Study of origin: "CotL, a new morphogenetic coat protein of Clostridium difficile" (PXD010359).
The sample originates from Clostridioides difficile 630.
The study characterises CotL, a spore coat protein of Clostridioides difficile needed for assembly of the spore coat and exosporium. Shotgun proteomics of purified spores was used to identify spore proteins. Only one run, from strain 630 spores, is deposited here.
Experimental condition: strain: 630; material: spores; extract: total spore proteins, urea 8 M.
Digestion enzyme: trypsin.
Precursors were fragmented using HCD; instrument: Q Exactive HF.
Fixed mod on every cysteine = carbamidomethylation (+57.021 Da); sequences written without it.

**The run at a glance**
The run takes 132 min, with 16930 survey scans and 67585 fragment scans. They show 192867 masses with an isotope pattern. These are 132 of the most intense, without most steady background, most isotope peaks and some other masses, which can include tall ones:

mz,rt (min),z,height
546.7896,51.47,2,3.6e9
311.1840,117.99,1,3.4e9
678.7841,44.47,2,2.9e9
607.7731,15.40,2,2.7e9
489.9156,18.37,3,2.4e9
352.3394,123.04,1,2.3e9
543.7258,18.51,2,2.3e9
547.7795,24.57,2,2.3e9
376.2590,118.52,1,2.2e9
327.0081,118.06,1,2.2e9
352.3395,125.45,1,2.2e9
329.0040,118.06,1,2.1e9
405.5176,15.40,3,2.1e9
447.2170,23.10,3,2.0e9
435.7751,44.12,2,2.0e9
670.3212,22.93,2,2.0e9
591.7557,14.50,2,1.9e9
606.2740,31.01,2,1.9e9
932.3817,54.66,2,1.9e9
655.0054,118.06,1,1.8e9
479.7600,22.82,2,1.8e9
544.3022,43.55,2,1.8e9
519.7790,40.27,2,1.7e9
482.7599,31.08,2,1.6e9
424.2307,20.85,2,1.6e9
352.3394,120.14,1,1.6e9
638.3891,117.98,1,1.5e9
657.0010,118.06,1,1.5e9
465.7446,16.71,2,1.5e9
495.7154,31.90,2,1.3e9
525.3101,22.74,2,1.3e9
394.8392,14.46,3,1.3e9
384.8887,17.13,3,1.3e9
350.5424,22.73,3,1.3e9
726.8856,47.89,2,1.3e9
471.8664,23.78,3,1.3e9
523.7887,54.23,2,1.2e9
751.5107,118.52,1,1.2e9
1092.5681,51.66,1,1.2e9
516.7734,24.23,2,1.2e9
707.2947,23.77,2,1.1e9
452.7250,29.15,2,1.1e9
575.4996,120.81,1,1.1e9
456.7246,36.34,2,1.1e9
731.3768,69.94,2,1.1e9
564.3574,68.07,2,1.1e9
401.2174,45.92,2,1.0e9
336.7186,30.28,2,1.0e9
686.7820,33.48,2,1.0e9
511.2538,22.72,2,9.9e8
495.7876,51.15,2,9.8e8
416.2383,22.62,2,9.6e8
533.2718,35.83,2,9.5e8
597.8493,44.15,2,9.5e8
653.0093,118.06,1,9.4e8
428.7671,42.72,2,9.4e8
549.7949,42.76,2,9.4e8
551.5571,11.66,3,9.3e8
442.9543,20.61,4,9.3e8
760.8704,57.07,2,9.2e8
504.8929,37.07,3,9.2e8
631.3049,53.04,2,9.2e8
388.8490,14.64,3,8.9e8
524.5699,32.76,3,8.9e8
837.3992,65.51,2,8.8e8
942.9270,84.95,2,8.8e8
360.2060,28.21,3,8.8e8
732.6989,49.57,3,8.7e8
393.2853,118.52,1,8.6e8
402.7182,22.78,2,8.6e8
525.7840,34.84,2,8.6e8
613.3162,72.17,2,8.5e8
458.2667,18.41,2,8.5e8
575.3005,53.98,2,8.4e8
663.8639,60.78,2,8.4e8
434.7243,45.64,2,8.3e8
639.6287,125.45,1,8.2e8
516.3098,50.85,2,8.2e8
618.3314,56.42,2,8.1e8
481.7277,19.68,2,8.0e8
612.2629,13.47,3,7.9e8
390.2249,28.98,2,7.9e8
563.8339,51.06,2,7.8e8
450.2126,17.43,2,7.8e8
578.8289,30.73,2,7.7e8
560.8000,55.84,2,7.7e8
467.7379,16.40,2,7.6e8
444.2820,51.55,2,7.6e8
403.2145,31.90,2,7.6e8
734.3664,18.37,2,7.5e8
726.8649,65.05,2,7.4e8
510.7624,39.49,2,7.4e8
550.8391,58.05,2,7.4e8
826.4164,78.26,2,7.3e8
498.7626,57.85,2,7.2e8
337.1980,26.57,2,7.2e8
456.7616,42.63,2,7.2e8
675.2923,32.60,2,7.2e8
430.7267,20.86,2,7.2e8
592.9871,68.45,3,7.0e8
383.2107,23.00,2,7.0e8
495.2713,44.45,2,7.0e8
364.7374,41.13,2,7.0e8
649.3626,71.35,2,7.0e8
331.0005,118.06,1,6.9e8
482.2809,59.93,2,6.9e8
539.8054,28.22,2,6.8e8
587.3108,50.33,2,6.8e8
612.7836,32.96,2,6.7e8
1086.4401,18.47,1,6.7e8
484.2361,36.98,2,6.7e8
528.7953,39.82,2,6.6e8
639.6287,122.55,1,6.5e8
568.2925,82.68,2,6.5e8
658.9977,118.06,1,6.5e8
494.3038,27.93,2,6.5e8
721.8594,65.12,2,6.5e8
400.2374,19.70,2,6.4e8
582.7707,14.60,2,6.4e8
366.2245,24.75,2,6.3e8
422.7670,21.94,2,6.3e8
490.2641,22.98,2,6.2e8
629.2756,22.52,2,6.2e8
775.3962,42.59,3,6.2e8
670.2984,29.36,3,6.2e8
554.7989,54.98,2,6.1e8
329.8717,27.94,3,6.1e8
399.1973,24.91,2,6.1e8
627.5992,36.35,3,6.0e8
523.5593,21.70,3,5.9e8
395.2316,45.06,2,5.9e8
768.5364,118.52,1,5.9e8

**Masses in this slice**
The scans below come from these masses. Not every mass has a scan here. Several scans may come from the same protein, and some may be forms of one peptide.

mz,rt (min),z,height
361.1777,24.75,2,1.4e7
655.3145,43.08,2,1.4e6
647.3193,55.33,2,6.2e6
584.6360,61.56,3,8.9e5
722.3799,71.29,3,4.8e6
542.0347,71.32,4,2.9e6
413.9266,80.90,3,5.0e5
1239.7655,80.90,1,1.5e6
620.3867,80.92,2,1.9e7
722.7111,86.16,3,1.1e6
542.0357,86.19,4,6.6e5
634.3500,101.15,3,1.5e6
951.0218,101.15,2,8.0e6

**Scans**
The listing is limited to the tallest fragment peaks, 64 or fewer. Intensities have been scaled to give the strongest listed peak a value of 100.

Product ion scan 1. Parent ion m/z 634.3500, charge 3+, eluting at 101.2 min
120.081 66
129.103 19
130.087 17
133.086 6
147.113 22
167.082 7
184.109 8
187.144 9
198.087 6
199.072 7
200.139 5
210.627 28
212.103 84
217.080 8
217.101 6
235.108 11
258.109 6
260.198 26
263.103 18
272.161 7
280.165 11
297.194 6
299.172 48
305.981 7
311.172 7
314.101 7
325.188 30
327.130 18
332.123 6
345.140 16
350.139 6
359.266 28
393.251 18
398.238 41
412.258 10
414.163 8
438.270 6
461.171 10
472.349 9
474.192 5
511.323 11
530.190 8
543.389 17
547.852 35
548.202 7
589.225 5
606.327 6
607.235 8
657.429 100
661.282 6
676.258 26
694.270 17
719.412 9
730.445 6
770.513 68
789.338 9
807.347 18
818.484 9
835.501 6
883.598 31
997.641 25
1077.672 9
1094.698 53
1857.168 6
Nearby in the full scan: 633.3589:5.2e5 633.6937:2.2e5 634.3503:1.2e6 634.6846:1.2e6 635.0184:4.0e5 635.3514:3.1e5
Explained peaks:
- y6, 657.429
- int(PN), 212.103
- y7, 770.513
- imm F, 120.081
- y10, 1094.698
- int(LNA), 299.172
- int(NALV), 398.238
- y10(2+), 547.852
- y8, 883.598
- int(LPN), 325.188
- y3, 359.266
- y2, 260.198
- b6-H2O, 676.258
- y9, 997.641
- y1, 147.113
- y1-H2O, 129.103
- b2, 263.103
- b7, 807.347
- int(SEQ-H2O), 327.130
- y1-NH3, 130.087
- b6, 694.270
- y5, 543.389
- int(SEQ), 345.140
- a2, 235.108
- int(LLNA), 412.258
- b4-H2O, 461.171
- y10-NH3, 1077.672
- y4, 472.349
- b7-H2O, 789.338
- int(PN-CO), 184.109
- int(SE), 217.080
- b5, 607.235
- int(SE-H2O), 199.072
- int(EQ), 258.109
- int(LPNL), 438.270
- b3-H2O, 332.123
- b3, 350.139
- b5-H2O, 589.225
Peptide matches:
- FDSEQSLPNLLNALVIK, very high, 99%
Protein: ATP synthase subunit beta (atpD, Q180W5)

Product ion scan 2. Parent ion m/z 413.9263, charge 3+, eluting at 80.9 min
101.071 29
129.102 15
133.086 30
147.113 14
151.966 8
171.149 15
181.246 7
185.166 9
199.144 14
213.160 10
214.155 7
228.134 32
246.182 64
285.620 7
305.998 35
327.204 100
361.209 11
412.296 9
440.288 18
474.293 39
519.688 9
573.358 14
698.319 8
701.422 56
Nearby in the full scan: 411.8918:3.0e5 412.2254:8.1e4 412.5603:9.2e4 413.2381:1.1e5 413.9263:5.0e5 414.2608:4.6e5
Explained peaks:
- b3, 327.204
- y2, 246.182
- y7, 701.422
- y4, 474.293
- int(VQ), 228.134
- imm Q, 101.071
- b4, 440.288
- a2, 171.149
- y1-H2O, 129.102
- y1, 147.113
- y5, 573.358
- b2, 199.144
- y3, 361.209
- int(IV), 213.160
- a4, 412.296
- int(IV-CO), 185.166
Peptide matches:
- VVQIVGAVLDVK, very high, 99%
Protein: ATP synthase subunit beta (atpD, Q180W5)

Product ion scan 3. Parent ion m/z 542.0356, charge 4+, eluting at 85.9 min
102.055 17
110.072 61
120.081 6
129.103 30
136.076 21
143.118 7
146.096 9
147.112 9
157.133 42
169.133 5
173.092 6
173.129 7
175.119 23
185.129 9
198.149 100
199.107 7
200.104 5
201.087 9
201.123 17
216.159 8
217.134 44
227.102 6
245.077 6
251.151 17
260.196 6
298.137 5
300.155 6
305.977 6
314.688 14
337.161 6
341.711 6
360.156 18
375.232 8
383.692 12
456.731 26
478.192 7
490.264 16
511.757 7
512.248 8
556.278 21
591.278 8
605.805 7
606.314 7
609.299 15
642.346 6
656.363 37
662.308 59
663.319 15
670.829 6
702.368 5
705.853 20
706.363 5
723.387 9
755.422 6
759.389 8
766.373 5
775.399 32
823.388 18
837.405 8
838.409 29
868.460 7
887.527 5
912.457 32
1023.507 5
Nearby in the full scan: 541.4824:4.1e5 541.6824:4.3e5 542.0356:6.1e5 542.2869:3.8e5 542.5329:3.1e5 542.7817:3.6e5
Explained peaks:
- imm H, 110.072
- y6, 662.308
- b6, 656.363
- y7, 775.399
- y8, 912.457
- y8(2+), 456.731
- y1, 175.119
- y10(2+), 556.278
- y13(2+), 705.853
- imm E, 102.055
- y4, 490.264
- y3, 375.232
- y9-NH3(2+), 512.248
- b4-NH3(2+), 199.107
- a2, 143.118
- y9-H2O(2+), 511.757
- y11(2+), 605.805
- int(AQH), 337.161
- int(VAE), 300.155
- b7, 755.422
Peptide matches:
- LGDKEIVAEVAQHIGDDTVR, very high, 99%
Protein: ATP synthase subunit beta (atpD, Q180W5)

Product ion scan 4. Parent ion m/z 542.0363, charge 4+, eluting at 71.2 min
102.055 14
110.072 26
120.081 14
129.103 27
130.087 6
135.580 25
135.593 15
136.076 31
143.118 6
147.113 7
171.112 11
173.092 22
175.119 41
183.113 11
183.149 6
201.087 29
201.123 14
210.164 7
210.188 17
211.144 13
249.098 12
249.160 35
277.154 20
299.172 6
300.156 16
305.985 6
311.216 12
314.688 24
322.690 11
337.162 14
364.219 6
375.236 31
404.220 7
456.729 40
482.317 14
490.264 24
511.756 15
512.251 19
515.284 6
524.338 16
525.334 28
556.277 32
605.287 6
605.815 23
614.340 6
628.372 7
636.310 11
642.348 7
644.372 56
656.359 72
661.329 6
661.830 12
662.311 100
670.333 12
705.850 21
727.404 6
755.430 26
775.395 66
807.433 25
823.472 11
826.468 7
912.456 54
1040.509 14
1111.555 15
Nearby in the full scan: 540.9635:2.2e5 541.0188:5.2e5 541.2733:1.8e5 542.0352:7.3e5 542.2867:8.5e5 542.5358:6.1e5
The same precursor as scan 3, but 15 min earlier. The peaks in common include that scan's y4, y6, y7, y8, y8(2+), y10(2+), y11(2+) and y13(2+).
Explained peaks:
- y6, 662.311
- b6, 656.359
- y7, 775.395
- y8, 912.456
- y1, 175.119
- y8(2+), 456.729
- y10(2+), 556.277
- y3, 375.236
- int(AE), 201.087
- imm H, 110.072
- b7, 755.430
- y4, 490.264
- y11(2+), 605.815
- int(AE-CO), 173.092
- y13(2+), 705.850
- y9-NH3(2+), 512.251
- int(VAE), 300.156
- y10, 1111.555
- y9-H2O(2+), 511.756
- imm E, 102.055
- int(AQH), 337.162
- int(TV), 201.123
- y9, 1040.509
- y12(2+), 670.333
- y12-NH3(2+), 661.830
- b2, 171.112
- int(TV-H2O), 183.113
- b8, 826.468
- int(VAQ), 299.172
- y12-H2O(2+), 661.329
- a2, 143.118
- y5, 605.287
Peptide matches:
- LGDKEIVAEVAQHIGDDTVR, very high, 99%
Protein: ATP synthase subunit beta (atpD, Q180W5)

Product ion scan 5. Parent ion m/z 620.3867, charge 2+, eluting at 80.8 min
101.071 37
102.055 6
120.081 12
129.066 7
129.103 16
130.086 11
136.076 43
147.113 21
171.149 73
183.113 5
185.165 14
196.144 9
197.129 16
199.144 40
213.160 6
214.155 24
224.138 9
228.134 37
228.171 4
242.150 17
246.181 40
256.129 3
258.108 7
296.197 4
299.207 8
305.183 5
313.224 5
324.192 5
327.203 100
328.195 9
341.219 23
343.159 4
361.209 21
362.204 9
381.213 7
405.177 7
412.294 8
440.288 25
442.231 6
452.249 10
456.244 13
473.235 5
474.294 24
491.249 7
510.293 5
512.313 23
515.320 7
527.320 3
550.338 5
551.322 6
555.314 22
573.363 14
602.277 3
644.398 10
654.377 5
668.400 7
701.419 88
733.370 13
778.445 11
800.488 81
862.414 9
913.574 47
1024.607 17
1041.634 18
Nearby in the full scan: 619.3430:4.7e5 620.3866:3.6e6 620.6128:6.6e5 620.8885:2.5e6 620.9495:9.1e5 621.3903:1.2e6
Same neutral mass as scan 2, in a different charge state and at about the same time. Shared peaks include scan 2's b3, b4, y1, y2, y3, y4, y5 and y7.
Explained peaks:
- b3, 327.203
- y7, 701.419
- y8, 800.488
- a2, 171.149
- y9, 913.574
- y2, 246.181
- b2, 199.144
- imm Q, 101.071
- int(VQ), 228.134
- b4, 440.288
- int(QI-CO), 214.155
- y4, 474.294
- y10-H2O(2+), 512.313
- int(VQI), 341.219
- y3, 361.209
- y1, 147.113
- y10, 1041.634
- y10-NH3, 1024.607
- int(QI), 242.150
- y1-H2O, 129.103
- y5, 573.363
- int(IV-CO), 185.165
- y1-NH3, 130.086
- y6, 644.398
- a4, 412.294
- a3, 299.207
- int(GA), 129.066
- int(IV), 213.160
- y2-H2O, 228.171
Peptide matches:
- VVQIVGAVLDVK, very high, 99%
Protein: ATP synthase subunit beta (atpD, Q180W5)
Apparently also in the isolation window: FGEALMDAYELEESQK, charge 3, m/z 620.62; its peaks: y3 362.204, b4 405.177, y4 491.249, y6 733.370, y7 862.414

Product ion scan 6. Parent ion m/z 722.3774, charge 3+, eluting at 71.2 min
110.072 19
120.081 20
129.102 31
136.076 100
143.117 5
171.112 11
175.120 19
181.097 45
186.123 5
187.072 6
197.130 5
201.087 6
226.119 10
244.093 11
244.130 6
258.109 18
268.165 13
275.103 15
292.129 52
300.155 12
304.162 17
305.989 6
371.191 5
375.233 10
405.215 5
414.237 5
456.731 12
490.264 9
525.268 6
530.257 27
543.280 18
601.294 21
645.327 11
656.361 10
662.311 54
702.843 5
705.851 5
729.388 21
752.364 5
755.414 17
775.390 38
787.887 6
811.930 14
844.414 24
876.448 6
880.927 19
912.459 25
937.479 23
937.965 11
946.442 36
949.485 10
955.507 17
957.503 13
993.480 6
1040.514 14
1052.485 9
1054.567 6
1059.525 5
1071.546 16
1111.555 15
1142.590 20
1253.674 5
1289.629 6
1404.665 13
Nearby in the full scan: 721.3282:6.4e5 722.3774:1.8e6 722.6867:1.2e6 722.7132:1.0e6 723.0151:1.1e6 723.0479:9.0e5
Same neutral mass as scan 3, at another charge, but 15 min earlier. The peaks in common include that scan's y1, y3, y4, y6, y7, y8, y8(2+) and y13(2+).
Explained peaks:
- y6, 662.311
- y7, 775.390
- y8, 912.459
- b18-H2O(2+), 937.479
- imm H, 110.072
- y1, 175.120
- b5, 543.280
- b9, 955.507
- y10, 1111.555
- y9, 1040.514
- y15(2+), 811.930
- y8(2+), 456.731
- int(VAE), 300.155
- b2, 171.112
- b18-NH3(2+), 937.965
- y3, 375.233
- b6, 656.361
- y4, 490.264
- y16(2+), 876.448
- b10, 1054.567
- b5-H2O, 525.268
- a2, 143.117
- b4, 414.237
- int(AEVA), 371.191
- b12, 1253.674
- y13(2+), 705.851
Peptide matches:
- LGDKEIVAEVAQHIGDDTVR, very high, 99%
Protein: ATP synthase subunit beta (atpD, Q180W5)

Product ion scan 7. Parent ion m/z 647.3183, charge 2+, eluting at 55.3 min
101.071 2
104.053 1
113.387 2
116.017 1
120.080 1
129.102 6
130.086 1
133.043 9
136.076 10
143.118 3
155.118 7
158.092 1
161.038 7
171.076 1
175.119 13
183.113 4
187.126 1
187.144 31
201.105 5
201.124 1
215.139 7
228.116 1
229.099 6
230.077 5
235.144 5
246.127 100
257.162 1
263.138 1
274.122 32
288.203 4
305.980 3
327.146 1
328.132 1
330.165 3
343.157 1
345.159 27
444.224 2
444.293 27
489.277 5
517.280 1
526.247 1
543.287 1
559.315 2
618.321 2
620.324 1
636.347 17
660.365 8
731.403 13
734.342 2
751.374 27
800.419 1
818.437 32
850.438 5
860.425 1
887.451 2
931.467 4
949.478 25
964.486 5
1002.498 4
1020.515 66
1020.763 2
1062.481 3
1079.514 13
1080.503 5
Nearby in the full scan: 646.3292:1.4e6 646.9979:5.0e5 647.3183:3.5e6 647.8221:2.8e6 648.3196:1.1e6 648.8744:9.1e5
Explained peaks:
- a2, 246.127
- y10, 1020.515
- y8, 818.437
- b2, 274.122
- b3, 345.159
- y4, 444.293
- y9, 949.478
- y1, 175.119
- y7, 731.403
- a1, 133.043
- y6, 660.365
- y10-H2O, 1002.498
- y9-H2O, 931.467
- y5, 559.315
- b3-H2O, 327.146
- y1-NH3, 158.092
- y8-H2O, 800.419
- imm M, 104.053
- y2-NH3, 257.162
Peptide matches:
- CIAMSATDGLVR, very high, 99%
Protein: ATP synthase subunit beta (atpD, Q180W5)

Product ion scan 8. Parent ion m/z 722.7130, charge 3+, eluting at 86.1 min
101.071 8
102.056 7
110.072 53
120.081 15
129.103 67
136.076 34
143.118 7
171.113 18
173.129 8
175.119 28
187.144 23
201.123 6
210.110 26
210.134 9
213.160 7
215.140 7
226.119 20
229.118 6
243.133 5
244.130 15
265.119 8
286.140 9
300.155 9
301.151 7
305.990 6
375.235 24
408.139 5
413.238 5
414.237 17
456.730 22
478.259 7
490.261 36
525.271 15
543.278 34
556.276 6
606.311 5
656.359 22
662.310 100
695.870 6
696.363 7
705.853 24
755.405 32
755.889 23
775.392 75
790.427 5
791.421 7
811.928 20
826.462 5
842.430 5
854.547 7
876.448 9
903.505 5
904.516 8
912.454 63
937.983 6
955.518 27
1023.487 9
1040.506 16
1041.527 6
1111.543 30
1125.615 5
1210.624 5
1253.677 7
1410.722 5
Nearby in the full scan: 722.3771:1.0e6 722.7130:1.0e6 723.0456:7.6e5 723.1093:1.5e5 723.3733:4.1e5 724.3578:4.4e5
Explained peaks:
- y6, 662.310
- y7, 775.392
- y8, 912.454
- imm H, 110.072
- y4, 490.261
- b5, 543.278
- y10, 1111.543
- y1, 175.119
- b9, 955.518
- y13(2+), 705.853
- y3, 375.235
- y8(2+), 456.730
- b6, 656.359
- y15(2+), 811.928
- b2, 171.113
- b4, 414.237
- y9, 1040.506
- int(DK), 244.130
- b5-H2O, 525.271
- int(VAE), 300.155
- y16(2+), 876.448
- b3, 286.140
- y9-NH3, 1023.487
- int(TV-CO), 173.129
- imm Q, 101.071
- int(IV), 213.160
- int(EI-CO), 215.140
- a2, 143.118
- b9(2+), 478.259
- imm E, 102.056
- b12, 1253.677
- int(GDK), 301.151
- int(TV), 201.123
- b13(2+), 695.870
- int(EV), 229.118
- y10(2+), 556.276
- int(EI), 243.133
- y11, 1210.624
- b11, 1125.615
- int(EIVA), 413.238
- b8, 826.462
Peptide matches:
- LGDKEIVAEVAQHIGDDTVR as its M+1 isotope, very high, 99%
Protein: ATP synthase subunit beta (atpD, Q180W5)

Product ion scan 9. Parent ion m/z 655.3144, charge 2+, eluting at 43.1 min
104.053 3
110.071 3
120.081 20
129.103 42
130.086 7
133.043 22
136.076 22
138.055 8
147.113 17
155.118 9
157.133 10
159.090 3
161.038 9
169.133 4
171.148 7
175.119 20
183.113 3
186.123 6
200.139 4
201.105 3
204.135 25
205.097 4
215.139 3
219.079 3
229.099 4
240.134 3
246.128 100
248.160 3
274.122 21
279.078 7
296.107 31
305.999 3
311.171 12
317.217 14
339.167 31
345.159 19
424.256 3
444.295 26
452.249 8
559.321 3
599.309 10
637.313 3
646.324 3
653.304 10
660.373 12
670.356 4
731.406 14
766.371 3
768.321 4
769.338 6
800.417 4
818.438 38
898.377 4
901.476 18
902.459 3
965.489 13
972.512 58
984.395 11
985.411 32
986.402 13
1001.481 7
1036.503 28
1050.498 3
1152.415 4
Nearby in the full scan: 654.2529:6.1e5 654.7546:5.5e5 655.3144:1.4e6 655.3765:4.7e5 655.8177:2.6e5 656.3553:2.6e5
Compared with scan 7, the neutral mass is about 15.99 Da heavier. Recurring here: that scan's b2, b3, y1, y4, y5, y6, y7 and y8. Shifted by that mass: that scan's y10 to 1036.503.
Explained peaks:
- a2, 246.128
- y10-CH4SO, 972.512
- y8, 818.438
- y10, 1036.503
- y4, 444.295
- a1, 133.043
- b2, 274.122
- y1, 175.119
- b3, 345.159
- y9-CH4SO, 901.476
- y7, 731.406
- y6, 660.373
- imm M, 104.053
- y5, 559.321
Peptide matches:
- CIAM[+15.9949]SATDGLVR, very high, 99%
Protein: ATP synthase subunit beta (atpD, Q180W5)

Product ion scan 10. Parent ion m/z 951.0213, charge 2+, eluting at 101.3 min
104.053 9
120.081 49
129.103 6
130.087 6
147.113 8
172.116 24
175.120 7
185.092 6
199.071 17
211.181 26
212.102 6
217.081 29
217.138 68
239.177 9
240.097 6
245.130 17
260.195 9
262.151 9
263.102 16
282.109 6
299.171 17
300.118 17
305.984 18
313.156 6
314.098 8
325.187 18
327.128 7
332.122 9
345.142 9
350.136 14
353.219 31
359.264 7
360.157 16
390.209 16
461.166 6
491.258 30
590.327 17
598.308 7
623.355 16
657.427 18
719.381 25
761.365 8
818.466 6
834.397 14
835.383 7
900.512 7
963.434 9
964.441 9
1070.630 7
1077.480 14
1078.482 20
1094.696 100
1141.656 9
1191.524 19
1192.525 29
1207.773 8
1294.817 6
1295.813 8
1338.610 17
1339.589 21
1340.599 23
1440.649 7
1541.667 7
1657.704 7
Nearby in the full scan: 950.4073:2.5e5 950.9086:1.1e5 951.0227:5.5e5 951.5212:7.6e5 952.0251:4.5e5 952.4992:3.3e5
The same neutral mass as scan 1, at another charge and at about the same time. Shared peaks include scan 1's b2, b3, y1, y2, y3, y6 and y10.
Explained peaks:
- y10, 1094.696
- imm F, 120.081
- y6, 657.427
- int(LPN), 325.187
- int(LNA), 299.171
- b2, 263.102
- b3, 350.136
- b3-H2O, 332.122
- y2, 260.195
- int(SEQ), 345.142
- y11, 1207.773
- y12+i, 1295.813
- y1, 147.113
- int(SEQ-H2O), 327.128
- y3, 359.264
- y12, 1294.817
- y1-NH3, 130.087
- b4-H2O, 461.166
- y1-H2O, 129.103
Peptide matches:
- FDSEQSLPNLLNALVIK, very high, 99%
Protein: ATP synthase subunit beta (atpD, Q180W5)

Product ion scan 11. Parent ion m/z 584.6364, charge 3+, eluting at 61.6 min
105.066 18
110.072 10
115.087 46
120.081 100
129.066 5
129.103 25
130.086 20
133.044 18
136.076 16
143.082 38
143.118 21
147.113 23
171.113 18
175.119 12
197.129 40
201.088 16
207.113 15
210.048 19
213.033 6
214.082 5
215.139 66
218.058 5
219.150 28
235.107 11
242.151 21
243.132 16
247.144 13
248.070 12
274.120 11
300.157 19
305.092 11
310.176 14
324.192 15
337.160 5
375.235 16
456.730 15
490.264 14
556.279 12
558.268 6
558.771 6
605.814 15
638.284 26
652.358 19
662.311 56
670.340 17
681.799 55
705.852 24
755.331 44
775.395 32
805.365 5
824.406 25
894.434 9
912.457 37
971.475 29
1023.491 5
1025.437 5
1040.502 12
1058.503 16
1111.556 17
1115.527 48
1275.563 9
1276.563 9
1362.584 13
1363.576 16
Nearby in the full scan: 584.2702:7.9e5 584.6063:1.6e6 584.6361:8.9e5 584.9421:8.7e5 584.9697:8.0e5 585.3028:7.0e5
Against scan 6, this peptide measures about 413.22 Da lighter. Shared peaks include scan 6's y3, y4, y6, y7, y8, y8(2+), y10 and y13(2+). Shifted by that mass: that scan's b6 to 243.132 (b2 here).
Explained peaks:
- a2, 215.139
- y6, 662.311
- y8, 912.457
- y7, 775.395
- y13(2+), 705.852
- int(VAE), 300.157
- y10, 1111.556
- y12(2+), 670.340
- b2, 243.132
- y3, 375.235
- b3-H2O, 324.192
- y8(2+), 456.730
- y11(2+), 605.814
- y4, 490.264
- y10(2+), 556.279
- y1, 175.119
- imm H, 110.072
- int(AQH), 337.160
- y9-NH3, 1023.491
Peptide matches:
- EIVAEVAQHIGDDTVR, very high, 99%
Protein: ATP synthase subunit beta (atpD, Q180W5)

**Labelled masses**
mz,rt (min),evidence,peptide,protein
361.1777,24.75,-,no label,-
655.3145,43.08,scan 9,CIAM[+15.9949]SATDGLVR,atpD
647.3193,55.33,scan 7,CIAMSATDGLVR,atpD
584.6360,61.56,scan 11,EIVAEVAQHIGDDTVR,atpD
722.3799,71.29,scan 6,LGDKEIVAEVAQHIGDDTVR,atpD
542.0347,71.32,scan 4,LGDKEIVAEVAQHIGDDTVR,atpD
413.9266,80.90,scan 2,VVQIVGAVLDVK,atpD
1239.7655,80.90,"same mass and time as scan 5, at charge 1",VVQIVGAVLDVK,atpD
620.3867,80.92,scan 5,VVQIVGAVLDVK,atpD
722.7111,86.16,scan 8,LGDKEIVAEVAQHIGDDTVR as its M+1 isotope,atpD
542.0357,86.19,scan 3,LGDKEIVAEVAQHIGDDTVR,atpD
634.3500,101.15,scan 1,FDSEQSLPNLLNALVIK,atpD
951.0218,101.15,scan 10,FDSEQSLPNLLNALVIK,atpD

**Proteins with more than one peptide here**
- Scans 1, 2, 3, 4, 5, 6, 7, 8, 9, 10 and 11: 5 peptides of ATP synthase subunit beta (atpD, Q180W5). These scans cover residues 7-67 of its 464 residues.